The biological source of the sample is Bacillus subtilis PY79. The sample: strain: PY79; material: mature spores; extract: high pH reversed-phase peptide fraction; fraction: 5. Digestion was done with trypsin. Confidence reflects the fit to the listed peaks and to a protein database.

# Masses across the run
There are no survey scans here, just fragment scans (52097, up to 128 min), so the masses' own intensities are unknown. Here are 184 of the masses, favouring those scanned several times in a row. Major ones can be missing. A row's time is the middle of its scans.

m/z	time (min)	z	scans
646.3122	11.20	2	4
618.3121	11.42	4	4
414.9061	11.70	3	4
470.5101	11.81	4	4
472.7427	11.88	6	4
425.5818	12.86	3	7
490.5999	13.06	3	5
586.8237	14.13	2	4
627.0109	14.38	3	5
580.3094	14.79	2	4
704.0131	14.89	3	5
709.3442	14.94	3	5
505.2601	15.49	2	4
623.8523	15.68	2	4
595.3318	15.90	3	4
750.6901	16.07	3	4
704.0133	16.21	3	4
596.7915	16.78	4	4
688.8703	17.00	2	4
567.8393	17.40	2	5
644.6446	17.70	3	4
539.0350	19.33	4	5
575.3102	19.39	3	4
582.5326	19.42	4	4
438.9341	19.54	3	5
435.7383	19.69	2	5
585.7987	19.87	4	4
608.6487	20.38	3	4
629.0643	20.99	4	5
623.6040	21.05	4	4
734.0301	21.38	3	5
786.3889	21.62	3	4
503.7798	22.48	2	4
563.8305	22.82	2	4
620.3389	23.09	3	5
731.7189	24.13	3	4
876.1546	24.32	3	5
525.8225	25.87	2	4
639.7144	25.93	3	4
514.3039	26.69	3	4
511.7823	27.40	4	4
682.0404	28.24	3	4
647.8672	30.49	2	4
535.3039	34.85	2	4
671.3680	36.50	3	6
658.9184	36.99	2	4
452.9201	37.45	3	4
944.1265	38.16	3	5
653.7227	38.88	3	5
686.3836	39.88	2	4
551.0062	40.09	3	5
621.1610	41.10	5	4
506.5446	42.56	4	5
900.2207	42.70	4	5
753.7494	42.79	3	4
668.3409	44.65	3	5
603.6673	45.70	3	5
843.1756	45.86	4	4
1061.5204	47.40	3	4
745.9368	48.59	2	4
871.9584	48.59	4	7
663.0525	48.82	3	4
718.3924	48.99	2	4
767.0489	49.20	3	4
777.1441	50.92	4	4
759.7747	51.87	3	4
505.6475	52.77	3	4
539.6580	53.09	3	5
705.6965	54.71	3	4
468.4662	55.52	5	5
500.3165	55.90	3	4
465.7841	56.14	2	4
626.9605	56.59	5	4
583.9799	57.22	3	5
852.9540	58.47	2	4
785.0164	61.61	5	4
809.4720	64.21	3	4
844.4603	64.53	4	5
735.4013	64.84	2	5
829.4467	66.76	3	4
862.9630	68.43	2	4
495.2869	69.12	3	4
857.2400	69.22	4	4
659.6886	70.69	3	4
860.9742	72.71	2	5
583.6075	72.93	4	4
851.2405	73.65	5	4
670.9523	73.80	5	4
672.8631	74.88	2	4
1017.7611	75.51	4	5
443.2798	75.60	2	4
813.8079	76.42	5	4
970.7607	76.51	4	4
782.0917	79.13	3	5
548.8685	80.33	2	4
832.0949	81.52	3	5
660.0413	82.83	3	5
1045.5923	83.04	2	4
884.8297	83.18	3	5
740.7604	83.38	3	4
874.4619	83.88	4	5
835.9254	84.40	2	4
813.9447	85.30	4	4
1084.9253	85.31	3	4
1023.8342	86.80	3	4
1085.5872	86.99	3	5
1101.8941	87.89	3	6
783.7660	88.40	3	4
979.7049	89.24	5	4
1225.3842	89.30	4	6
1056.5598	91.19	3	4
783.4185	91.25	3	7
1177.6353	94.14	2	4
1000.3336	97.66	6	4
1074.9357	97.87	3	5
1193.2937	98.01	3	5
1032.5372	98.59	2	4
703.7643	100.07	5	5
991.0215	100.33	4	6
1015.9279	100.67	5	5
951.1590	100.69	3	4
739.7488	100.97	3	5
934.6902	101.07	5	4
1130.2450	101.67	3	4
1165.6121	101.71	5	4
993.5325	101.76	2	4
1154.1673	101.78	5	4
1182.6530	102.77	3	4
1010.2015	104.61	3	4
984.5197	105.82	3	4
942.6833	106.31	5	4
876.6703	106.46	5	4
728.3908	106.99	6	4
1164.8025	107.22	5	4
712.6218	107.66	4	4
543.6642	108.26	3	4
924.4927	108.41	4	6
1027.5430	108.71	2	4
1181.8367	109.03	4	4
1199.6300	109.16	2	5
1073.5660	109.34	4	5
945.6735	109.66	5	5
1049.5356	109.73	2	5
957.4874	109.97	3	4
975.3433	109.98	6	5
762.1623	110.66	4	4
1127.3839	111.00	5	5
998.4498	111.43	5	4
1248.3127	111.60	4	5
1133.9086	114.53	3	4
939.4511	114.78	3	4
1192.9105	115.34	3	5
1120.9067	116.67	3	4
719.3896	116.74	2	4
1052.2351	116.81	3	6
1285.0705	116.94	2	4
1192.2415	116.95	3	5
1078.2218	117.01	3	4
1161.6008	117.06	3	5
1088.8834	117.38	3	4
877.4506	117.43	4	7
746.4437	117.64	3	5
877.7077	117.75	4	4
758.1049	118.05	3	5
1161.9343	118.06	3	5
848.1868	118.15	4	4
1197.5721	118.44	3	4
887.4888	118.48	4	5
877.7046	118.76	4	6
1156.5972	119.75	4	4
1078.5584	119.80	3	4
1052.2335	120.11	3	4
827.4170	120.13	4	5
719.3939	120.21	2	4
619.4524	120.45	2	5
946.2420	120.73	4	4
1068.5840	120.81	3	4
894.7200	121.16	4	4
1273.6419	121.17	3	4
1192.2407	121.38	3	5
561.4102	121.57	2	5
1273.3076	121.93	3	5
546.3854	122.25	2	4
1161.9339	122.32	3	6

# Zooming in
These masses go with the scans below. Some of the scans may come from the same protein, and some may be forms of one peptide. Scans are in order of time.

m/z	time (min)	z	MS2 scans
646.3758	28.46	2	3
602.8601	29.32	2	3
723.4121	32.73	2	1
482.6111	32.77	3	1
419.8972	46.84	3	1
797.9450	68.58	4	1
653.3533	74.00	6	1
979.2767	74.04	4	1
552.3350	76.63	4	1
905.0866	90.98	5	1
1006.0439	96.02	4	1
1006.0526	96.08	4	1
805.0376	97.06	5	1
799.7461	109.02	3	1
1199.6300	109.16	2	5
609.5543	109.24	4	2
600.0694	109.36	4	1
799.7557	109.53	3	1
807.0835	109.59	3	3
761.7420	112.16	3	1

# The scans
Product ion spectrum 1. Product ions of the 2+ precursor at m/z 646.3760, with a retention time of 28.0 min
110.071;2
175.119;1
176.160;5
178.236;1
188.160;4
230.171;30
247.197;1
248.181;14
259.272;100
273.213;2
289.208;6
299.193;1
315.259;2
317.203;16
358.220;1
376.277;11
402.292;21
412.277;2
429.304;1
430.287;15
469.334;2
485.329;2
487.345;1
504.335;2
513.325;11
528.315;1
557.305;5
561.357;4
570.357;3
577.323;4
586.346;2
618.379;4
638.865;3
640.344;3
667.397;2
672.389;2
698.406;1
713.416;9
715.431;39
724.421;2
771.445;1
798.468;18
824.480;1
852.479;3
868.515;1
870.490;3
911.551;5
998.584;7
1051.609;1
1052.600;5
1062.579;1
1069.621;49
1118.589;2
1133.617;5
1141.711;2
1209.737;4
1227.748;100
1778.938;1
Identified fragments:
  376.28 y1 +K(tmt)
  504.34 y2 +Q
  561.36 y3 +G
  618.38 y4 +G
  715.43 y5 +P
  358.22 y5++
  317.20 b1 +(tmt)-S
  430.29 b2 +I
  577.32 b3 +M(ox)
  698.41 y5-NH3
  798.47 y6-CH4SO
  911.55 y7-CH4SO
  412.28 b2-H2O
  513.33 b3-CH4SO
  667.40 b5-CH4SO
  724.42 b6-CH4SO
  852.48 b7-CH4SO
  289.21 a1
  402.29 a2
  230.17 intact tag
Candidates: {"(tmt)-SIM(ox)PGGQK(tmt)": 0.99}
Protein: 6-phosphogluconate dehydrogenase, NADP(+)-dependent, decarboxylating (gndA, P80859)

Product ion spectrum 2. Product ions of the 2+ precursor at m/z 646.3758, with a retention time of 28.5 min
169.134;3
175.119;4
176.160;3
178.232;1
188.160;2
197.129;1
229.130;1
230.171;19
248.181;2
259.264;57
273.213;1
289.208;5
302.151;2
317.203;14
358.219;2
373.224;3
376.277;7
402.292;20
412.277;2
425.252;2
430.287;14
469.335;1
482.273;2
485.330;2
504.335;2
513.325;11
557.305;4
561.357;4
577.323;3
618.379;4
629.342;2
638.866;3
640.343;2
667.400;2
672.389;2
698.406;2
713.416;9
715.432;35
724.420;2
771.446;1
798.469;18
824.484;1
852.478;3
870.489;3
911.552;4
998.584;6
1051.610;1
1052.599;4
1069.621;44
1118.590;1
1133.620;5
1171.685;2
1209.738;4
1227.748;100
Same precursor as scan 1. The peaks in common include that scan's b2, b3, y1, y2, y3, y4, y5 and y5++.
Identified fragments:
  376.28 y1 +K(tmt)
  504.34 y2 +Q
  561.36 y3 +G
  618.38 y4 +G
  715.43 y5 +P
  358.22 y5++
  317.20 b1 +(tmt)-S
  430.29 b2 +I
  577.32 b3 +M(ox)
  698.41 y5-NH3
  798.47 y6-CH4SO
  911.55 y7-CH4SO
  412.28 b2-H2O
  513.33 b3-CH4SO
  667.40 b5-CH4SO
  724.42 b6-CH4SO
  852.48 b7-CH4SO
  289.21 a1
  402.29 a2
  230.17 intact tag
Candidates: {"(tmt)-SIM(ox)PGGQK(tmt)": 0.99}
Protein: 6-phosphogluconate dehydrogenase, NADP(+)-dependent, decarboxylating (gndA, P80859)

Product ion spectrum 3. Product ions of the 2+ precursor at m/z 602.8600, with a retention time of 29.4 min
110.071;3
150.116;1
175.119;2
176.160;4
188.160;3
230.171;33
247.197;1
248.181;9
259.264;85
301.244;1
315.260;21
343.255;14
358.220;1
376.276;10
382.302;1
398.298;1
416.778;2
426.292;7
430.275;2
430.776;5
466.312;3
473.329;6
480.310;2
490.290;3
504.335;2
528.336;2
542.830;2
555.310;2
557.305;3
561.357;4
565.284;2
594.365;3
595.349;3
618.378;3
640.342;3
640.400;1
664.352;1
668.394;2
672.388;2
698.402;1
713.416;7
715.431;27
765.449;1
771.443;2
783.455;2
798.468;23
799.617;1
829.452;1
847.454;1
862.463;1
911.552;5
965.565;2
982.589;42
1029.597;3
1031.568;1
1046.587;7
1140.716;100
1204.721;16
Against scan 2, this peptide measures about 87.03 Da lighter. Recurring here: scan 2's y1, y2, y3, y4, y5 and y5++. Shifted by that mass: that scan's b2 to 343.26 (b1 here), b3 to 490.29 (b2 here).
Identified fragments:
  376.28 y1 +K(tmt)
  504.34 y2 +Q
  561.36 y3 +G
  618.38 y4 +G
  715.43 y5 +P
  358.22 y5++
  862.46 y6 +M(ox)
  343.26 b1 +(tmt)-I
  490.29 b2 +M(ox)
  829.45 b6
  698.40 y5-NH3
  798.47 y6-CH4SO
  426.29 b2-CH4SO
  765.45 b6-CH4SO
  315.26 a1
  1204.72 precursor
  230.17 intact tag
Candidates: {"(tmt)-IM(ox)PGGQK(tmt)": 0.99}
Protein: 6-phosphogluconate dehydrogenase, NADP(+)-dependent, decarboxylating (gndA, P80859)

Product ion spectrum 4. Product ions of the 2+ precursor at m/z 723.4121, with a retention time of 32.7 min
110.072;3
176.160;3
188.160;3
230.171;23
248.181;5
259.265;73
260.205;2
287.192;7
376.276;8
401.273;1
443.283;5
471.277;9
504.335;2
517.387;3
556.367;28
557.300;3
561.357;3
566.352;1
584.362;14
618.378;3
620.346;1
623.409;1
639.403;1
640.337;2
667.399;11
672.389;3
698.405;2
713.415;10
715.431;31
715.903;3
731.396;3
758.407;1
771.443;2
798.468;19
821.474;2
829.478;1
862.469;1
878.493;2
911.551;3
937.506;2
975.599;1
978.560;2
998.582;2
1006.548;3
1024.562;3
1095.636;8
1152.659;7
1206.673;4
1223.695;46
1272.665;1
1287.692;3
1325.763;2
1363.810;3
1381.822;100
Relative to scan 1, the neutral mass is about 154.07 Da heavier. Shared peaks include scan 1's y1, y2, y3, y4 and y5. Moved by the same mass: that scan's b1 to 471.28 (b3 here), b2 to 584.36 (b4 here), b3 to 731.40 (b5 here).
Identified fragments:
  376.28 y1 +K(tmt)
  504.34 y2 +Q
  561.36 y3 +G
  618.38 y4 +G
  715.43 y5 +P
  862.47 y6 +M(ox)
  287.19 b1 +(tmt)-G
  471.28 b3 +PS
  584.36 b4 +I
  731.40 b5 +M(ox)
  698.41 y5-NH3
  798.47 y6-CH4SO
  911.55 y7-CH4SO
  998.58 y8-CH4SO
  1095.64 y9-CH4SO
  566.35 b4-H2O
  667.40 b5-CH4SO
  821.47 b7-CH4SO
  878.49 b8-CH4SO
  1006.55 b9-CH4SO
  443.28 a3
  556.37 a4
  230.17 intact tag
Candidates: {"(tmt)-GPSIM(ox)PGGQK(tmt)": 0.99}
Protein: 6-phosphogluconate dehydrogenase, NADP(+)-dependent, decarboxylating (gndA, P80859)

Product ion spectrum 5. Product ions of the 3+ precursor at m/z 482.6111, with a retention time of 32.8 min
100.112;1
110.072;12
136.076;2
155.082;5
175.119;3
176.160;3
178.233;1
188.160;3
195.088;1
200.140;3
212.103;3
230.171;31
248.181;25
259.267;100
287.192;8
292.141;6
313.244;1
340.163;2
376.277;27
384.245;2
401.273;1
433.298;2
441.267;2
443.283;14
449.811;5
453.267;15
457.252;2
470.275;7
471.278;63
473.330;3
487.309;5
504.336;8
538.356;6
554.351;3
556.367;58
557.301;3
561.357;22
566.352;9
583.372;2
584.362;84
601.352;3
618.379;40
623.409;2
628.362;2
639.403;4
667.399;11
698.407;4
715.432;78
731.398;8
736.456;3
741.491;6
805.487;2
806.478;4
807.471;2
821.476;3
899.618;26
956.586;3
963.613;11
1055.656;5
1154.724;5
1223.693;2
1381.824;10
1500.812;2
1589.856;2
The same neutral mass as scan 4, at another charge and at about the same time. Recurring here: that scan's b3, b4, b5, y1, y2, y3, y4 and y5.
Identified fragments:
  376.28 y1 +K(tmt)
  504.34 y2 +Q
  561.36 y3 +G
  618.38 y4 +G
  715.43 y5 +P
  287.19 b1 +(tmt)-G
  384.25 b2 +P
  471.28 b3 +S
  584.36 b4 +I
  731.40 b5 +M(ox)
  487.31 y2-NH3
  601.35 y4-NH3
  698.41 y5-NH3
  453.27 b3-H2O
  566.35 b4-H2O
  667.40 b5-CH4SO
  821.48 b7-CH4SO
  443.28 a3
  556.37 a4
  155.08 internal-PG
  212.10 internal-PGG
  340.16 internal-PGGQ
  230.17 intact tag
Candidates: {"(tmt)-GPSIM(ox)PGGQK(tmt)": 0.99}
Protein: 6-phosphogluconate dehydrogenase, NADP(+)-dependent, decarboxylating (gndA, P80859)

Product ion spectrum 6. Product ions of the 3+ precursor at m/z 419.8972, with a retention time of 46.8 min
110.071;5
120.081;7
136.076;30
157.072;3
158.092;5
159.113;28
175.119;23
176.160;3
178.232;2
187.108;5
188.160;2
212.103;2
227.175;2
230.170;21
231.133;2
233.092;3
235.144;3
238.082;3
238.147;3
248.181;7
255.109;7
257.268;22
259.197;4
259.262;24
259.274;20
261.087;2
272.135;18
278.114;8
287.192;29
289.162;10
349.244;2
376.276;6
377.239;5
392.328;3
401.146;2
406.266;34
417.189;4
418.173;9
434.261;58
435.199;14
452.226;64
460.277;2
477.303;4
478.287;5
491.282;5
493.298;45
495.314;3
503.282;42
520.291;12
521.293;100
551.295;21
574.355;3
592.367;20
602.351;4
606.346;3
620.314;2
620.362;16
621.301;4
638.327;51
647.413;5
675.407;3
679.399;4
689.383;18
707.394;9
Identified fragments:
  175.12 y1 +R
  289.16 y2 +N
  452.23 y3 +Y
  551.30 y4 +V
  638.33 y5 +S
  287.19 b1 +(tmt)-G
  434.26 b2 +F
  521.29 b3 +S
  620.36 b4 +V
  707.39 b5 +S
  158.09 y1-NH3
  272.14 y2-NH3
  435.20 y3-NH3
  620.31 y5-H2O
  621.30 y5-NH3
  503.28 b3-H2O
  602.35 b4-H2O
  689.38 b5-H2O
  259.20 a1
  406.27 a2
  493.30 a3
  592.37 a4
  679.40 a5
  159.11 internal-SV-CO
  187.11 internal-SV
  278.11 internal-YN
  120.08 immonium F
  136.08 immonium Y
  230.17 intact tag
Candidates: {"(tmt)-GFSVSVYNR": 0.99}
Protein: 6-phosphogluconate dehydrogenase, NADP(+)-dependent, decarboxylating (gndA, P80859)

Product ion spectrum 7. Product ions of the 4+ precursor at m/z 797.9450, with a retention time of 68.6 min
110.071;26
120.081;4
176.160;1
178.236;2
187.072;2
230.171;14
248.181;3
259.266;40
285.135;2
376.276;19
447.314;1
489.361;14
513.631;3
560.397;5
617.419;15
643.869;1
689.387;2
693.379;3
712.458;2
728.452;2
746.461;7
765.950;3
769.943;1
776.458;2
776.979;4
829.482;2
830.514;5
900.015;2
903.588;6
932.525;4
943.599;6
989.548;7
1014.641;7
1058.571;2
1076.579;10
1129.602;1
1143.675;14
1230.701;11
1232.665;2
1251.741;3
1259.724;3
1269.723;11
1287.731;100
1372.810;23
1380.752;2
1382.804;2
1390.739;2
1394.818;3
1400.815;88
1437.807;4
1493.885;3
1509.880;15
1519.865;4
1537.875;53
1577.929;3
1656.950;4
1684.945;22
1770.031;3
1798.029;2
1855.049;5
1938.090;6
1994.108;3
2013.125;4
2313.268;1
Identified fragments:
  376.28 y1 +K(tmt)
  489.36 y2 +L
  560.40 y3 +A
  617.42 y4 +G
  746.46 y5 +E
  932.53 y7 +GE
  989.55 y8 +G
  1076.58 y9 +S
  1232.67 y11 +GV
  1390.74 y13 +GT
  830.51 b3 +(tmt)-NK(tmt)E
  943.60 b4 +L
  1014.64 b5 +A
  1143.68 b6 +E
  1230.70 b7 +S
  1287.73 b8 +G
  1400.82 b9 +I
  1537.88 b10 +H
  1684.95 b11 +F
  1798.03 b12 +I
  1855.05 b13 +G
  2013.13 b15 +TG
  2313.27 b19
  728.45 y5-H2O
  1058.57 y9-H2O
  1269.72 b8-H2O
  1382.80 b9-H2O
  1519.87 b10-H2O
  1938.09 b14-H2O
  1509.88 a10
  1656.95 a11
  1770.03 a12
  187.07 internal-GE
  285.14 internal-HF
  110.07 immonium H
  120.08 immonium F
  230.17 intact tag
Candidates: {"(tmt)-NK(tmt)ELAESGIHFIGTGVSGGEEGALK(tmt) with an M+1 precursor": 0.99}
Protein: 6-phosphogluconate dehydrogenase, NADP(+)-dependent, decarboxylating (gndA, P80859)

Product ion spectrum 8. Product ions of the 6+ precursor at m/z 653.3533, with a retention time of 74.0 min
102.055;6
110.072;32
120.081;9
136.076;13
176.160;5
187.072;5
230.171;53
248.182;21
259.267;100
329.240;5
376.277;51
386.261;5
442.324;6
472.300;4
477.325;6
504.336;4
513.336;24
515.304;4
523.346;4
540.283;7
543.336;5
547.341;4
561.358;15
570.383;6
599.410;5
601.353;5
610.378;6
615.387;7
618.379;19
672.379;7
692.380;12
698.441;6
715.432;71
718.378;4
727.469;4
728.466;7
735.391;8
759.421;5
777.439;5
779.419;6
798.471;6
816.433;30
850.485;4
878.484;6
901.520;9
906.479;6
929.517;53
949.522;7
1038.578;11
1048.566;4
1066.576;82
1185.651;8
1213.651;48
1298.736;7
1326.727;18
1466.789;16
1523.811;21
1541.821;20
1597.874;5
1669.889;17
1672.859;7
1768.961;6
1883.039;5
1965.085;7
Identified fragments:
  376.28 y1 +K(tmt)
  504.34 y2 +Q
  561.36 y3 +G
  618.38 y4 +G
  715.43 y5 +P
  472.30 b2 +(tmt)-EL
  543.34 b3 +A
  672.38 b4 +E
  816.43 b6 +SG
  929.52 b7 +I
  1066.58 b8 +H
  1213.65 b9 +F
  1326.73 b10 +I
  692.38 b11++ +G
  1541.82 b13 +TG
  601.35 y4-NH3
  798.47 y6-CH4SO
  1048.57 b8-H2O
  1466.79 b12-H2O
  1523.81 b13-H2O
  901.52 a7
  1038.58 a8
  1185.65 a9
  1298.74 a10
  187.07 internal-GE
  599.41 internal-GALK(tmt)
  102.06 immonium E
  110.07 immonium H
  120.08 immonium F
  230.17 intact tag
Candidates: {"(tmt)-ELAESGIHFIGTGVSGGEEGALK(tmt)GPSIM(ox)PGGQK(tmt) with an M+1 precursor": 0.98}
Protein: 6-phosphogluconate dehydrogenase, NADP(+)-dependent, decarboxylating (gndA, P80859)

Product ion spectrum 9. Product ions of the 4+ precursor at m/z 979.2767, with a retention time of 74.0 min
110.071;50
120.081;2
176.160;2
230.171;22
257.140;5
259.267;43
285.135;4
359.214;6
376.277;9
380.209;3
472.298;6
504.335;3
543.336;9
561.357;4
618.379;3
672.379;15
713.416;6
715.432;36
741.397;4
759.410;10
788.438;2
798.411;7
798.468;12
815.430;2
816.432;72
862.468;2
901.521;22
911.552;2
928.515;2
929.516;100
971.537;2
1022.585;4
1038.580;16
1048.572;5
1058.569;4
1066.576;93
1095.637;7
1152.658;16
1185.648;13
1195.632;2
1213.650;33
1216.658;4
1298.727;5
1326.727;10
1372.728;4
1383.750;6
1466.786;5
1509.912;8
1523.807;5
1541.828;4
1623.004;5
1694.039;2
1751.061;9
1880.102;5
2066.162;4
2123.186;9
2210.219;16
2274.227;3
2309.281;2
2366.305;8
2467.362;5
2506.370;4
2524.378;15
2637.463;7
Against scan 5, the neutral mass is about 2468.27 Da heavier. Shared peaks include scan 5's y1, y2, y3, y4 and y5.
Identified fragments:
  376.28 y1 +K(tmt)
  504.34 y2 +Q
  561.36 y3 +G
  618.38 y4 +G
  715.43 y5 +P
  862.47 y6 +M(ox)
  1216.66 y10
  2274.23 y19
  359.21 b1 +(tmt)-E
  472.30 b2 +L
  543.34 b3 +A
  672.38 b4 +E
  759.41 b5 +S
  816.43 b6 +G
  929.52 b7 +I
  1066.58 b8 +H
  1213.65 b9 +F
  1326.73 b10 +I
  1383.75 b11 +G
  1541.83 b13 +TG
  798.47 y6-CH4SO
  911.55 y7-CH4SO
  1095.64 y9-CH4SO
  1152.66 y10-CH4SO
  1509.91 y11-CH4SO
  1623.00 y12-CH4SO
  1694.04 y13-CH4SO
  1751.06 y14-CH4SO
  1880.10 y15-CH4SO
  2066.16 y17-CH4SO
  2123.19 y18-CH4SO
  2210.22 y19-CH4SO
  2309.28 y20-CH4SO
  2366.31 y21-CH4SO
  2467.36 y22-CH4SO
  2524.38 y23-CH4SO
  2637.46 y24-CH4SO
  741.40 b5-H2O
  1048.57 b8-H2O
  1195.63 b9-H2O
  1466.79 b12-H2O
  1523.81 b13-H2O
  788.44 a6
  901.52 a7
  1038.58 a8
  1185.65 a9
  1298.73 a10
  257.14 internal-HF-CO
  285.14 internal-HF
  110.07 immonium H
  120.08 immonium F
  230.17 intact tag
Candidates: {"(tmt)-ELAESGIHFIGTGVSGGEEGALK(tmt)GPSIM(ox)PGGQK(tmt)": 0.99}
Protein: 6-phosphogluconate dehydrogenase, NADP(+)-dependent, decarboxylating (gndA, P80859)

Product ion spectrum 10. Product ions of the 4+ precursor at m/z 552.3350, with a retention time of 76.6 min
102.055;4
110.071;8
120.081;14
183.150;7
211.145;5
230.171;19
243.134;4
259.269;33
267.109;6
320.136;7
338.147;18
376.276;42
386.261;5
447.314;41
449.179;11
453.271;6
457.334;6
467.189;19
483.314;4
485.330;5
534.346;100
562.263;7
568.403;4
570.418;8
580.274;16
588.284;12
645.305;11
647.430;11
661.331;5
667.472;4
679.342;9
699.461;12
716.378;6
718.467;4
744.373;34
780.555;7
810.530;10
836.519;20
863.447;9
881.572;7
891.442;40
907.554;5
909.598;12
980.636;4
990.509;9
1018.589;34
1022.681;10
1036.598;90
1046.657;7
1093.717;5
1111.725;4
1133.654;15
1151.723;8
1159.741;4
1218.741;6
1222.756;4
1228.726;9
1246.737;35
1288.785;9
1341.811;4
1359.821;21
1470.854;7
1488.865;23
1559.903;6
Identified fragments:
  376.28 y1 +K(tmt)
  447.31 y2 +A
  534.35 y3 +S
  647.43 y4 +I
  718.47 y5 +A
  338.15 b3 +EAH
  467.19 b4 +E
  580.27 b5 +L
  679.34 b6 +V
  1036.60 b7 +K(tmt)
  1133.65 b8 +P
  1246.74 b9 +I
  1359.82 b10 +L
  1488.87 b11 +E
  1559.90 b12 +A
  320.14 b3-H2O
  449.18 b4-H2O
  562.26 b5-H2O
  661.33 b6-H2O
  1018.59 b7-H2O
  1228.73 b9-H2O
  1341.81 b10-H2O
  1470.85 b11-H2O
  102.06 a1
  1218.74 a9
  183.15 internal-PI-CO
  211.15 internal-PI
  243.13 internal-EL
  267.11 internal-HE
  453.27 internal-PILE
  457.33 internal-VK(tmt)
  568.40 internal-K(tmt)PI
  570.42 internal-LVK(tmt)
  667.47 internal-LVK(tmt)P
  699.46 internal-ELVK(tmt)
  110.07 immonium H
  230.17 intact tag
Candidates: {"EAHELVK(tmt)PILEAISAK(tmt)": 0.99}
Protein: 6-phosphogluconate dehydrogenase, NADP(+)-dependent, decarboxylating (gndA, P80859)

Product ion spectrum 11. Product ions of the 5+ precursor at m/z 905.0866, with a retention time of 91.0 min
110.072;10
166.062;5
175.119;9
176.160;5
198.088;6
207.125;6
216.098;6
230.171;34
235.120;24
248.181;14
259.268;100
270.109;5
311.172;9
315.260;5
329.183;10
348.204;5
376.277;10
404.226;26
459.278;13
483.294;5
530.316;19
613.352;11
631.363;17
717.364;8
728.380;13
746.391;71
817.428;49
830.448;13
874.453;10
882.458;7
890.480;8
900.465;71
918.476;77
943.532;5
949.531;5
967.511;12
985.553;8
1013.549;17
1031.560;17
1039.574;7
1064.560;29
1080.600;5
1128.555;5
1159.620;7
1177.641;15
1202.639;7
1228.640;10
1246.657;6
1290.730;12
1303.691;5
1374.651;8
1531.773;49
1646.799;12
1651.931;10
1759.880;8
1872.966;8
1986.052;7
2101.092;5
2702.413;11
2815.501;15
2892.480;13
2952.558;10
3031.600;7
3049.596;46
Identified fragments:
  175.12 y1 +R
  404.23 y3 +TQ
  1039.57 y6 +YK(tmt)D
  1202.64 y7 +Y
  1303.69 y8 +T
  1531.77 y11 +GGN
  1646.80 y12 +D
  1759.88 y13 +I
  1872.97 y14 +L
  1986.05 y15 +I
  2101.09 y16 +D
  2702.41 y19 +EK(tmt)D
  2815.50 y20 +L
  2952.56 y21 +H
  3049.60 y22 +P
  459.28 b3 +(tmt)-AGT
  530.32 b4 +A
  631.36 b5 +T
  746.39 b6 +D
  817.43 b7 +A
  918.48 b8 +T
  1031.56 b9 +I
  1159.62 b10 +Q
  1246.66 b11 +S
  3031.60 y22-H2O
  613.35 b5-H2O
  728.38 b6-H2O
  900.47 b8-H2O
  1013.55 b9-H2O
  1228.64 b11-H2O
  890.48 a8
  198.09 internal-QS-H2O
  207.13 internal-PH-CO
  216.10 internal-QS
  235.12 internal-PH
  311.17 internal-IQS-H2O
  329.18 internal-IQS
  348.20 internal-LPH
  717.36 internal-EK(tmt)DD
  949.53 internal-PHLEK(tmt)D
  110.07 immonium H
  230.17 intact tag
Candidates: {"(tmt)-AGTATDATIQSLLPHLEK(tmt)DDILIDGGNTYYK(tmt)DTQR": 0.99}
Protein: 6-phosphogluconate dehydrogenase, NADP(+)-dependent, decarboxylating (gndA, P80859)

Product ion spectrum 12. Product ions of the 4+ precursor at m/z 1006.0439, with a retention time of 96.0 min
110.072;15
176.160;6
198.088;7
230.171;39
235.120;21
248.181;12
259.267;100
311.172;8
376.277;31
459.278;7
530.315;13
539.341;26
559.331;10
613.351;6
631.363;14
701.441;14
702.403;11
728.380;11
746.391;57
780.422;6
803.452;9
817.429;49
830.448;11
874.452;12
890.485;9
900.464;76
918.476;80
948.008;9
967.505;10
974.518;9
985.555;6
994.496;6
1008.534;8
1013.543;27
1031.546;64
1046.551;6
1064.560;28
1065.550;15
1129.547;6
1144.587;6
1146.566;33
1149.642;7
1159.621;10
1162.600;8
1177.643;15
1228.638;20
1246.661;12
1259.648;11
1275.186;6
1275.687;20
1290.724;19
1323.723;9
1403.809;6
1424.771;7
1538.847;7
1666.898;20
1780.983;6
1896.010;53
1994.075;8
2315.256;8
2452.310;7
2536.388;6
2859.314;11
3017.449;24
Relative to scan 11, the neutral mass is about 500.25 Da lighter. Shared peaks include scan 11's b3, b4, b5, b6, b7, b8, b10 and b11. Moved by the same mass: scan 11's y7 to 702.40 (y3 here), y8 to 803.45 (y4 here), y12 to 1146.57 (y8 here), y13 to 1259.65 (y9 here), y20 to 2315.26 (y16 here).
Identified fragments:
  376.28 y1 +K(tmt)
  539.34 y2 +Y
  702.40 y3 +Y
  803.45 y4 +T
  974.52 y6 +GN
  1146.57 y8 +DG
  1259.65 y9 +I
  2315.26 y16
  2452.31 y17 +H
  1275.19 y18++ +P
  459.28 b3 +(tmt)-AGT
  530.32 b4 +A
  631.36 b5 +T
  746.39 b6 +D
  817.43 b7 +A
  918.48 b8 +T
  1159.62 b10 +IQ
  1246.66 b11 +S
  2536.39 b20
  1129.55 y8-NH3
  613.35 b5-H2O
  728.38 b6-H2O
  900.46 b8-H2O
  1013.54 b9-H2O
  1228.64 b11-H2O
  890.49 a8
  235.12 internal-PH
  110.07 immonium H
  230.17 intact tag
Candidates: {"(tmt)-AGTATDATIQSLLPHLEK(tmt)DDILIDGGNTYYK(tmt)": 0.90}
Protein: 6-phosphogluconate dehydrogenase, NADP(+)-dependent, decarboxylating (gndA, P80859)

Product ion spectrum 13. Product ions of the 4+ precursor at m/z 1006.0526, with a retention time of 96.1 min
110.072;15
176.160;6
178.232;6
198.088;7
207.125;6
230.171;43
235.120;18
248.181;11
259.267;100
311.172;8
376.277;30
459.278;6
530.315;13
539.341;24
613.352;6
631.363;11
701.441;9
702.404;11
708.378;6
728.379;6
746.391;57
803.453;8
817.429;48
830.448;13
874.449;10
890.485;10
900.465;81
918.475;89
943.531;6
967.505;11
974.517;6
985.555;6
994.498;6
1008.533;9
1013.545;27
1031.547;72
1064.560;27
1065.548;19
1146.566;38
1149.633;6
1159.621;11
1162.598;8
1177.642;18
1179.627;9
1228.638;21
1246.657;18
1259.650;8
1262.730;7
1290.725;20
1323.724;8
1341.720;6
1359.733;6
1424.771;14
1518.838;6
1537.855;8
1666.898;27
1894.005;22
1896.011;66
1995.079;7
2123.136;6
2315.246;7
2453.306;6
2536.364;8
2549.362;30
The same precursor as scan 12 and at about the same time. Shared peaks include that scan's y1, y2, y3, y4, y6, y8, y9 and y16.
Identified fragments:
  376.28 y1 +K(tmt)
  539.34 y2 +Y
  702.40 y3 +Y
  803.45 y4 +T
  974.52 y6 +GN
  1146.57 y8 +DG
  1259.65 y9 +I
  2315.25 y16
  2549.36 y18 +PH
  459.28 b3 +(tmt)-AGT
  530.32 b4 +A
  631.36 b5 +T
  746.39 b6 +D
  817.43 b7 +A
  918.48 b8 +T
  1159.62 b10 +IQ
  1246.66 b11 +S
  1359.73 b12 +L
  2536.36 b20
  613.35 b5-H2O
  728.38 b6-H2O
  900.47 b8-H2O
  1013.55 b9-H2O
  1228.64 b11-H2O
  1341.72 b12-H2O
  890.49 a8
  207.13 internal-PH-CO
  235.12 internal-PH
  110.07 immonium H
  230.17 intact tag
Candidates: {"(tmt)-AGTATDATIQSLLPHLEK(tmt)DDILIDGGNTYYK(tmt)": 0.99}
Protein: 6-phosphogluconate dehydrogenase, NADP(+)-dependent, decarboxylating (gndA, P80859)

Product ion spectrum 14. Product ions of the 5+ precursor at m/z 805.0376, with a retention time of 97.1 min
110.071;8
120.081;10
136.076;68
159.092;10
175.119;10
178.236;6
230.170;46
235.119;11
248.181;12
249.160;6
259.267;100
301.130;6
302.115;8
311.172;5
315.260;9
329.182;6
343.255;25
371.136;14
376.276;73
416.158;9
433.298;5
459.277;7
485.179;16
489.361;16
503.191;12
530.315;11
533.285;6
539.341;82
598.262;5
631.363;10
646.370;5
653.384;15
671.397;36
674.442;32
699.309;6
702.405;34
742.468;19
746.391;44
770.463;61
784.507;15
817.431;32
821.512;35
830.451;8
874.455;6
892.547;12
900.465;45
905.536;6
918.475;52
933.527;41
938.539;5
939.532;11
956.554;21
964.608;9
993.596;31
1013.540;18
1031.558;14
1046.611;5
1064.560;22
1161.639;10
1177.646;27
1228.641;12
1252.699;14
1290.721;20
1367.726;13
Same neutral mass as scan 12, in a different charge state. The peaks in common include scan 12's b4, b5, b6, b7, b8, y1, y2 and y3.
Identified fragments:
  376.28 y1 +K(tmt)
  539.34 y2 +Y
  702.41 y3 +Y
  459.28 b3 +(tmt)-AGT
  530.32 b4 +A
  631.36 b5 +T
  746.39 b6 +D
  817.43 b7 +A
  918.48 b8 +T
  1031.56 b9 +I
  900.47 b8-H2O
  1013.54 b9-H2O
  1228.64 b11-H2O
  311.17 internal-IQS-H2O
  329.18 internal-IQS
  110.07 immonium H
  136.08 immonium Y
  230.17 intact tag
Candidates: {"(tmt)-AGTATDATIQSLLPHLEK(tmt)DDILIDGGNTYYK(tmt)": 0.90}
Protein: 6-phosphogluconate dehydrogenase, NADP(+)-dependent, decarboxylating (gndA, P80859)

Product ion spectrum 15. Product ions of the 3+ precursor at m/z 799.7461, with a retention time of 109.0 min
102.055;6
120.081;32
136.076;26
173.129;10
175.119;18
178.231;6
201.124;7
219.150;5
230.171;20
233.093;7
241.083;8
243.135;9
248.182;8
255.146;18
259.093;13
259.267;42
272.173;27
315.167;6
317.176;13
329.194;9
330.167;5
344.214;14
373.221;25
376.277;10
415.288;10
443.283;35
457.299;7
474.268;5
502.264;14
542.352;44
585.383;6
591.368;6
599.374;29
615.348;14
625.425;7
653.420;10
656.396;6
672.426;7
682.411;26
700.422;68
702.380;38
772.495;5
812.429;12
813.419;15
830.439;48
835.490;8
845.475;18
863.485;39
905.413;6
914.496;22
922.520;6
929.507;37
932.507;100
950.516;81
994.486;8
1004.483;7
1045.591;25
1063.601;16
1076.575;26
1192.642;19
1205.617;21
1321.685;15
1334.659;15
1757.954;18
Identified fragments:
  175.12 y1 +R
  272.17 y2 +P
  373.22 y3 +T
  502.26 y4 +E
  615.35 y5 +L
  702.38 y6 +S
  830.44 y7 +Q
  929.51 y8 +V
  1076.58 y9 +F
  1205.62 y10 +E
  1334.66 y11 +E
  344.21 b1 +(tmt)-N
  443.28 b2 +V
  542.35 b3 +V
  599.37 b4 +G
  700.42 b5 +T
  863.49 b6 +Y
  950.52 b7 +S
  1063.60 b8 +I
  1192.64 b9 +E
  1321.69 b10 +E
  255.15 y2-NH3
  812.43 y7-H2O
  813.42 y7-NH3
  682.41 b5-H2O
  845.48 b6-H2O
  932.51 b7-H2O
  1045.59 b8-H2O
  415.29 a2
  672.43 a5
  835.49 a6
  922.52 a7
  173.13 internal-SI-CO
  201.12 internal-SI
  241.08 internal-EE-H2O
  243.14 internal-IE
  259.09 internal-EE
  315.17 internal-VQS
  330.17 internal-SIE
  102.06 immonium E
  120.08 immonium F
  136.08 immonium Y
  230.17 intact tag
Candidates: {"(tmt)-NVVGTYSIEEFVQSLETPR": 0.90}
Protein: 6-phosphogluconate dehydrogenase, NADP(+)-dependent, decarboxylating (gndA, P80859)

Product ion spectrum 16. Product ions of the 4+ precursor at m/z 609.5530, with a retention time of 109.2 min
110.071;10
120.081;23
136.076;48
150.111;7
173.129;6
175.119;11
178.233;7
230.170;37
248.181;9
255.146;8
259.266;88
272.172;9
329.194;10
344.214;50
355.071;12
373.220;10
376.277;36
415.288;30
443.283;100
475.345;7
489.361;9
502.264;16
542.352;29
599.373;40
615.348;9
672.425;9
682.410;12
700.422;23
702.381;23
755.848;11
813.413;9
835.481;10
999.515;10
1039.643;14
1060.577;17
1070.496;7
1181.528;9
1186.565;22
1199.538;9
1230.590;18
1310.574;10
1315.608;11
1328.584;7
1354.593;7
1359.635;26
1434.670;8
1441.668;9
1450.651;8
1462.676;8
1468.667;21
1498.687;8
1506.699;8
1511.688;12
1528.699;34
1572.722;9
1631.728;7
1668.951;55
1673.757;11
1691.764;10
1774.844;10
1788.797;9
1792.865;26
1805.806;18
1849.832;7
Compared with scan 15, this peptide measures about 37.97 Da heavier. Shared peaks include that scan's b4, b5, y1, y2, y3, y4, y5 and y6. Moved by the same mass: that scan's b9 to 1230.59, b10 to 1359.64.
Identified fragments:
  175.12 y1 +R
  272.17 y2 +P
  373.22 y3 +T
  502.26 y4 +E
  615.35 y5 +L
  702.38 y6 +S
  1572.72 y13
  344.21 b1 +(tmt)-N
  443.28 b2 +V
  542.35 b3 +V
  599.37 b4 +G
  700.42 b5 +T
  1230.59 b9
  1359.64 b10 +E
  1506.70 b11 +F
  255.15 y2-NH3
  813.41 y7-NH3
  1354.59 y11-H2O
  1468.67 y12-NH3
  682.41 b5-H2O
  415.29 a2
  672.43 a5
  120.08 immonium F
  136.08 immonium Y
  230.17 intact tag
Candidates: {"(tmt)-NVVGTYSIEEFVQSLETPR, carrying a calcium ion in place of two protons (+37.947 Da) at an undetermined site": 0.90}
Protein: 6-phosphogluconate dehydrogenase, NADP(+)-dependent, decarboxylating (gndA, P80859)

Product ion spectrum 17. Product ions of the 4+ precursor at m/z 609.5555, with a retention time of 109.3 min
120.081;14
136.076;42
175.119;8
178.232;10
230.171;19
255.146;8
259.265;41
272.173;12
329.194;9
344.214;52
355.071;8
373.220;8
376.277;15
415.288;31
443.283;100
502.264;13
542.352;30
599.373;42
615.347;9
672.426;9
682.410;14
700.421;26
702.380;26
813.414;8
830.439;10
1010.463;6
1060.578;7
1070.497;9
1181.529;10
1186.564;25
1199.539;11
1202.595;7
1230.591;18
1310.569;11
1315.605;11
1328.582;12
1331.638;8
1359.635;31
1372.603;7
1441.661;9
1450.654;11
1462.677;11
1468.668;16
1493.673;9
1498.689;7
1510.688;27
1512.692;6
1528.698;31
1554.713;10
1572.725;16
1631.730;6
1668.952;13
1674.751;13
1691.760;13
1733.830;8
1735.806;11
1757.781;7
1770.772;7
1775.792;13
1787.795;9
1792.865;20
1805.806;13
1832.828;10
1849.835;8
The same precursor as scan 16 and at about the same time. Shared peaks include scan 16's b10, y1, y2, y3, y4, y5, y6 and y13.
Identified fragments:
  175.12 y1 +R
  272.17 y2 +P
  373.22 y3 +T
  502.26 y4 +E
  615.35 y5 +L
  702.38 y6 +S
  830.44 y7 +Q
  1372.60 y11
  1572.73 y13 +SI
  344.21 b1 +(tmt)-N
  443.28 b2 +V
  542.35 b3 +V
  599.37 b4 +G
  700.42 b5 +T
  1230.59 b9
  1359.64 b10 +E
  1733.83 b13 +FVQ
  255.15 y2-NH3
  813.41 y7-NH3
  1468.67 y12-NH3
  1554.71 y13-H2O
  682.41 b5-H2O
  415.29 a2
  672.43 a5
  1202.60 a9
  1331.64 a10
  120.08 immonium F
  136.08 immonium Y
  230.17 intact tag
Candidates: {"(tmt)-NVVGTYSIEEFVQSLETPR plus a calcium ion in place of two protons (+37.947 Da), site not determined": 0.90}
Protein: 6-phosphogluconate dehydrogenase, NADP(+)-dependent, decarboxylating (gndA, P80859)

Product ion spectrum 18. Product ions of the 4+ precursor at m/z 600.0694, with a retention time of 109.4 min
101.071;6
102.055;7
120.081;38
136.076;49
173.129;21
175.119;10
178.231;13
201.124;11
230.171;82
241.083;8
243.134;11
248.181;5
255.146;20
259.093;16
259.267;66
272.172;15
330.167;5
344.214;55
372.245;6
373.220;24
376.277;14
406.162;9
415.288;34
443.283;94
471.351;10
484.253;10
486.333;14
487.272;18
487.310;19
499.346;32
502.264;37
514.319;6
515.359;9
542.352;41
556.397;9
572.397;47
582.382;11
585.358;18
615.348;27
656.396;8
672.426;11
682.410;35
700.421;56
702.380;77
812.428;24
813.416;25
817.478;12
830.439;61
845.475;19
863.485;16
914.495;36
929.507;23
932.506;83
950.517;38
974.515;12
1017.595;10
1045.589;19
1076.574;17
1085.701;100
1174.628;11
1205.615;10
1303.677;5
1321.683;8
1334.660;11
The same neutral mass as scan 15, in a different charge state and at about the same time. The peaks in common include scan 15's y4, y5, y6, y7, y8, y9, y10 and y11.
Identified fragments:
  175.12 y1 +R
  272.17 y2 +P
  373.22 y3 +T
  502.26 y4 +E
  615.35 y5 +L
  702.38 y6 +S
  830.44 y7 +Q
  929.51 y8 +V
  1076.57 y9 +F
  1205.62 y10 +E
  1334.66 y11 +E
  344.21 b1 +(tmt)-N
  443.28 b2 +V
  542.35 b3 +V
  700.42 b5 +GT
  863.49 b6 +Y
  950.52 b7 +S
  1321.68 b10 +IEE
  255.15 y2-NH3
  484.25 y4-H2O
  812.43 y7-H2O
  813.42 y7-NH3
  682.41 b5-H2O
  845.48 b6-H2O
  932.51 b7-H2O
  1045.59 b8-H2O
  1174.63 b9-H2O
  1303.68 b10-H2O
  415.29 a2
  672.43 a5
  173.13 internal-SI-CO
  201.12 internal-SI
  241.08 internal-EE-H2O
  243.13 internal-IE
  259.09 internal-EE
  330.17 internal-SIE
  406.16 internal-EEF
  101.07 immonium Q
  102.06 immonium E
  120.08 immonium F
  136.08 immonium Y
  230.17 intact tag
Candidates: {"(tmt)-NVVGTYSIEEFVQSLETPR": 0.99}
Protein: 6-phosphogluconate dehydrogenase, NADP(+)-dependent, decarboxylating (gndA, P80859)

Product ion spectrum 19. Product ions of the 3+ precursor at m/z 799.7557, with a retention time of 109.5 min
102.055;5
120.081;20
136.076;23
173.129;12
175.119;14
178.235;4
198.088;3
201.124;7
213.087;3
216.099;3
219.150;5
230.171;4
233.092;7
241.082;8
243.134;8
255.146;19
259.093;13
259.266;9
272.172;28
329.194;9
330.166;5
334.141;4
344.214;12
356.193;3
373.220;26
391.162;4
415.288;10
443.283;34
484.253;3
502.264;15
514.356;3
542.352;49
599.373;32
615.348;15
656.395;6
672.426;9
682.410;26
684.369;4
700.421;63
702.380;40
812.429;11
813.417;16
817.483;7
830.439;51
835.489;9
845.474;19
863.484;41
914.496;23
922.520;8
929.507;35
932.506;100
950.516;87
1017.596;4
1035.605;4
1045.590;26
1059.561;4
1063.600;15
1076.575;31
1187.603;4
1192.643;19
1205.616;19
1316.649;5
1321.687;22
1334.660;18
The same neutral mass as scan 18, in a different charge state and at about the same time. Recurring here: that scan's y4, y5, y6, y7, y8, y9, y10 and y11.
Identified fragments:
  175.12 y1 +R
  272.17 y2 +P
  373.22 y3 +T
  502.26 y4 +E
  615.35 y5 +L
  702.38 y6 +S
  830.44 y7 +Q
  929.51 y8 +V
  1076.58 y9 +F
  1205.62 y10 +E
  1334.66 y11 +E
  344.21 b1 +(tmt)-N
  443.28 b2 +V
  542.35 b3 +V
  599.37 b4 +G
  700.42 b5 +T
  863.48 b6 +Y
  950.52 b7 +S
  1063.60 b8 +I
  1192.64 b9 +E
  1321.69 b10 +E
  255.15 y2-NH3
  356.19 y3-NH3
  484.25 y4-H2O
  684.37 y6-H2O
  812.43 y7-H2O
  813.42 y7-NH3
  1187.60 y10-H2O
  1316.65 y11-H2O
  682.41 b5-H2O
  845.47 b6-H2O
  932.51 b7-H2O
  1045.59 b8-H2O
  415.29 a2
  514.36 a3
  672.43 a5
  835.49 a6
  922.52 a7
  1035.61 a8
  173.13 internal-SI-CO
  198.09 internal-QS-H2O
  201.12 internal-SI
  216.10 internal-QS
  241.08 internal-EE-H2O
  243.13 internal-IE
  259.09 internal-EE
  330.17 internal-SIE
  102.06 immonium E
  120.08 immonium F
  136.08 immonium Y
  230.17 intact tag
Candidates: {"(tmt)-NVVGTYSIEEFVQSLETPR": 0.99}
Protein: 6-phosphogluconate dehydrogenase, NADP(+)-dependent, decarboxylating (gndA, P80859)

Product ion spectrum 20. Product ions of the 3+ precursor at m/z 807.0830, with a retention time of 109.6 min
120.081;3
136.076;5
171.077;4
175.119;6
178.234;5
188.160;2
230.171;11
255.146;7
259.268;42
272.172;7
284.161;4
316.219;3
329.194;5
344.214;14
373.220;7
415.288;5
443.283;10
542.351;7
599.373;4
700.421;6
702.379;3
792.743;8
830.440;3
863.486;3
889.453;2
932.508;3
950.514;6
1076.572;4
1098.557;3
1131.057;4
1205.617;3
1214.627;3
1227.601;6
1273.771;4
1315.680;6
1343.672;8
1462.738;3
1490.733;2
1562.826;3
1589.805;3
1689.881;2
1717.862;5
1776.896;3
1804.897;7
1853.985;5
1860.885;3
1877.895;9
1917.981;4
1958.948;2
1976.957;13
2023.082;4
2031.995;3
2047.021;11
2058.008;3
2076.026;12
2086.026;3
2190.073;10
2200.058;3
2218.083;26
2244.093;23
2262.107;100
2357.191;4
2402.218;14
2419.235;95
Against scan 18, the neutral mass is about 21.98 Da heavier. Recurring here: that scan's b6, b7, y1, y2, y3, y6, y7 and y9. Moved by the same mass: scan 18's b10 to 1343.67, y10 to 1227.60.
Identified fragments:
  175.12 y1 +R
  272.17 y2 +P
  373.22 y3 +T
  702.38 y6 +SLE
  830.44 y7 +Q
  1076.57 y9 +FV
  1227.60 y10 +E(na)
  1877.90 y16
  1976.96 y17 +V
  2076.03 y18 +V
  344.21 b1 +(tmt)-N
  443.28 b2 +V
  542.35 b3 +V
  599.37 b4 +G
  700.42 b5 +T
  863.49 b6 +Y
  950.51 b7 +S
  1343.67 b10 +IEE(na)
  1490.73 b11 +F
  1589.81 b12 +V
  1717.86 b13 +Q
  1804.90 b14 +S
  1917.98 b15 +L
  2047.02 b16 +E
  255.15 y2-NH3
  1958.95 y17-H2O
  2058.01 y18-H2O
  932.51 b7-H2O
  316.22 a1
  415.29 a2
  1315.68 a10
  1462.74 a11
  1689.88 a13
  1776.90 a14
  2419.24 precursor
  120.08 immonium F
  136.08 immonium Y
  230.17 intact tag
Candidates: {"(tmt)-NVVGTYSIEEFVQSLETPR, carrying a sodium ion in place of a proton (+21.982 Da) at an undetermined site": 0.90}
Protein: 6-phosphogluconate dehydrogenase, NADP(+)-dependent, decarboxylating (gndA, P80859)

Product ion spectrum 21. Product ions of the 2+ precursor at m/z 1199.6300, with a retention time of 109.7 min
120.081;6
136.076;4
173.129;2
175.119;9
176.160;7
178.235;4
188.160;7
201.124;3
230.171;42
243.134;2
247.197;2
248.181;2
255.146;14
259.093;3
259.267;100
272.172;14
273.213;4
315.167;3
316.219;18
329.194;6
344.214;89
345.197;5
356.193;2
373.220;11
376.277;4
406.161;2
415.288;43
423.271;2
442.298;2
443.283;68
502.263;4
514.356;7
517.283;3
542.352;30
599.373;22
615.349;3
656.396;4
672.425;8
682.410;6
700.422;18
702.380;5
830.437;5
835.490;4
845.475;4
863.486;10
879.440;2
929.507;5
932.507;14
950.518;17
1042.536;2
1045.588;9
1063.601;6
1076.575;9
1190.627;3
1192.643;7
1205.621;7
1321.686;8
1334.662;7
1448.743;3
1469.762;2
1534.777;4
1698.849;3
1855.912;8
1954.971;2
Identified fragments:
  175.12 y1 +R
  272.17 y2 +P
  373.22 y3 +T
  502.26 y4 +E
  615.35 y5 +L
  702.38 y6 +S
  830.44 y7 +Q
  929.51 y8 +V
  1076.58 y9 +F
  1205.62 y10 +E
  1334.66 y11 +E
  1534.78 y13 +SI
  1855.91 y16 +GTY
  1954.97 y17 +V
  344.21 b1 +(tmt)-N
  443.28 b2 +V
  542.35 b3 +V
  599.37 b4 +G
  700.42 b5 +T
  863.49 b6 +Y
  950.52 b7 +S
  1063.60 b8 +I
  1192.64 b9 +E
  1321.69 b10 +E
  255.15 y2-NH3
  356.19 y3-NH3
  682.41 b5-H2O
  845.48 b6-H2O
  932.51 b7-H2O
  1045.59 b8-H2O
  316.22 a1
  415.29 a2
  514.36 a3
  672.43 a5
  835.49 a6
  1190.63 precursor-NH3++
  173.13 internal-SI-CO
  201.12 internal-SI
  243.13 internal-IE
  259.09 internal-EE
  315.17 internal-VQS
  406.16 internal-EEF
  120.08 immonium F
  136.08 immonium Y
  230.17 intact tag
Candidates: {"(tmt)-NVVGTYSIEEFVQSLETPR with an M+1 precursor": 0.99}
Protein: 6-phosphogluconate dehydrogenase, NADP(+)-dependent, decarboxylating (gndA, P80859)

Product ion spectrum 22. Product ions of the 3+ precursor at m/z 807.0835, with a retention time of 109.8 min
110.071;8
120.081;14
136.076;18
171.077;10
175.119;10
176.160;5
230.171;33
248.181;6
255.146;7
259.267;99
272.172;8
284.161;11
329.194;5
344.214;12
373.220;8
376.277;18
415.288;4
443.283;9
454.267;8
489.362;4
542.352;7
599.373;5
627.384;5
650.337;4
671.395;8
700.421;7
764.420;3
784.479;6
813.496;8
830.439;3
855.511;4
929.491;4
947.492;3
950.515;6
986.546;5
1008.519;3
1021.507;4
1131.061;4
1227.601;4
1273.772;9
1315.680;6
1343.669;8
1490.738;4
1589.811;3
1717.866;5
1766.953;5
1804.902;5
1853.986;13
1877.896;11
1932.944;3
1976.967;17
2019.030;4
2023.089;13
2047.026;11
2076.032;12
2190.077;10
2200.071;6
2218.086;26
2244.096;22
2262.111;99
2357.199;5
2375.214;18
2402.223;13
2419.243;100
Same precursor as scan 20 and at about the same time. A modification may sit on another residue here, which would move the fragments between the two sites. Recurring here: scan 20's b16, y1, y2, y3, y7, y16, y17 and y18.
Identified fragments:
  175.12 y1 +R
  272.17 y2 +P
  373.22 y3 +T
  830.44 y7
  1877.90 y16
  1976.97 y17 +V
  2076.03 y18 +V
  344.21 b1 +(tmt)-N
  443.28 b2 +V
  542.35 b3 +V
  599.37 b4 +G
  700.42 b5 +T
  950.52 b7 +YS
  1343.67 b10 +IE(na)E
  1490.74 b11 +F
  1589.81 b12 +V
  1717.87 b13 +Q
  1804.90 b14 +S
  2047.03 b16 +LE
  255.15 y2-NH3
  415.29 a2
  1315.68 a10
  2019.03 a16
  2419.24 precursor
  120.08 immonium F
  136.08 immonium Y
  230.17 intact tag
Candidates: {"(tmt)-NVVGTYSIEEFVQSLETPR, carrying a sodium ion in place of a proton (+21.982 Da) at an undetermined site": 0.90}
Protein: 6-phosphogluconate dehydrogenase, NADP(+)-dependent, decarboxylating (gndA, P80859)

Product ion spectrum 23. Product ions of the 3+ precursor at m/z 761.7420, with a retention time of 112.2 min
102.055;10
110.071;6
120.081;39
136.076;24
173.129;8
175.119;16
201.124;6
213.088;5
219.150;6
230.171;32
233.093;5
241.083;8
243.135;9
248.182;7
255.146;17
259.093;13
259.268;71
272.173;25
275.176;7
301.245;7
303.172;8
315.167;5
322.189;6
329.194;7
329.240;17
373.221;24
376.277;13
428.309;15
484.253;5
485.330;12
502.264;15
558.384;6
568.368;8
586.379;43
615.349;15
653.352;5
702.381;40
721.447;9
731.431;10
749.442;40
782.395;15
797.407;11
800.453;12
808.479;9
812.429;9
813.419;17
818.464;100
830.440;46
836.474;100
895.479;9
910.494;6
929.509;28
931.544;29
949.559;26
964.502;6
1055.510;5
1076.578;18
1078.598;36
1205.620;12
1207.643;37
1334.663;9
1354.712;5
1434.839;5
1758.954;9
Compared with scan 15, the neutral mass is about 114.01 Da lighter. Shared peaks include scan 15's y4, y5, y6, y7, y8, y9, y10 and y11.
Identified fragments:
  175.12 y1 +R
  272.17 y2 +P
  373.22 y3 +T
  502.26 y4 +E
  615.35 y5 +L
  702.38 y6 +S
  830.44 y7 +Q
  929.51 y8 +V
  1076.58 y9 +F
  1205.62 y10 +E
  1334.66 y11 +E
  329.24 b1 +(tmt)-V
  428.31 b2 +V
  485.33 b3 +G
  586.38 b4 +T
  749.44 b5 +Y
  836.47 b6 +S
  949.56 b7 +I
  1078.60 b8 +E
  1207.64 b9 +E
  1354.71 b10 +F
  255.15 y2-NH3
  484.25 y4-H2O
  812.43 y7-H2O
  813.42 y7-NH3
  568.37 b4-H2O
  731.43 b5-H2O
  818.46 b6-H2O
  931.54 b7-H2O
  301.25 a1
  558.38 a4
  721.45 a5
  808.48 a6
  173.13 internal-SI-CO
  201.12 internal-SI
  241.08 internal-EE-H2O
  243.14 internal-IE
  259.09 internal-EE
  315.17 internal-VQS
  102.06 immonium E
  120.08 immonium F
  136.08 immonium Y
  230.17 intact tag
Candidates: {"(tmt)-VVGTYSIEEFVQSLETPR": 0.99}
Protein: 6-phosphogluconate dehydrogenase, NADP(+)-dependent, decarboxylating (gndA, P80859)

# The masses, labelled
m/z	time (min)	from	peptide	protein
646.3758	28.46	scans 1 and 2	(tmt)-SIM(ox)PGGQK(tmt)	gndA
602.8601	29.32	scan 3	(tmt)-IM(ox)PGGQK(tmt)	gndA
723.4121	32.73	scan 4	(tmt)-GPSIM(ox)PGGQK(tmt)	gndA
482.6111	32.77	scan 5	(tmt)-GPSIM(ox)PGGQK(tmt)	gndA
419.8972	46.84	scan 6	(tmt)-GFSVSVYNR	gndA
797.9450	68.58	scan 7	(tmt)-NK(tmt)ELAESGIHFIGTGVSGGEEGALK(tmt) with an M+1 precursor	gndA
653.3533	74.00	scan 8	(tmt)-ELAESGIHFIGTGVSGGEEGALK(tmt)GPSIM(ox)PGGQK(tmt) with an M+1 precursor	gndA
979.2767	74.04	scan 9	(tmt)-ELAESGIHFIGTGVSGGEEGALK(tmt)GPSIM(ox)PGGQK(tmt)	gndA
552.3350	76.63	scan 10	EAHELVK(tmt)PILEAISAK(tmt)	gndA
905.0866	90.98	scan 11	(tmt)-AGTATDATIQSLLPHLEK(tmt)DDILIDGGNTYYK(tmt)DTQR	gndA
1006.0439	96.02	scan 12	(tmt)-AGTATDATIQSLLPHLEK(tmt)DDILIDGGNTYYK(tmt)	gndA
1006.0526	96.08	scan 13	(tmt)-AGTATDATIQSLLPHLEK(tmt)DDILIDGGNTYYK(tmt)	gndA
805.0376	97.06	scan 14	(tmt)-AGTATDATIQSLLPHLEK(tmt)DDILIDGGNTYYK(tmt)	gndA
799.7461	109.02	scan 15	(tmt)-NVVGTYSIEEFVQSLETPR	gndA
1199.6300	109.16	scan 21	(tmt)-NVVGTYSIEEFVQSLETPR with an M+1 precursor	gndA
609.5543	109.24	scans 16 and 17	(tmt)-NVVGTYSIEEFVQSLETPR with a calcium ion in place of two protons (+37.947 Da); the site is not settled	gndA
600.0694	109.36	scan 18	(tmt)-NVVGTYSIEEFVQSLETPR	gndA
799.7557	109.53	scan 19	(tmt)-NVVGTYSIEEFVQSLETPR	gndA
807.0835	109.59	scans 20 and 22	(tmt)-NVVGTYSIEEFVQSLETPR with a sodium ion in place of a proton (+21.982 Da) (unlocalised)	gndA
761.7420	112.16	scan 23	(tmt)-VVGTYSIEEFVQSLETPR	gndA

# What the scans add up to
- Scans 1, 2, 3, 4, 5, 6, 7, 8, 9, 10, 11, 12, 13, 14, 15, 16, 17, 18, 19, 20, 21, 22 and 23: 11 peptides of 6-phosphogluconate dehydrogenase, NADP(+)-dependent, decarboxylating (gndA, P80859). These scans cover residues 26-34, 50-68, 76-110 and 112-162 of its 469 residues.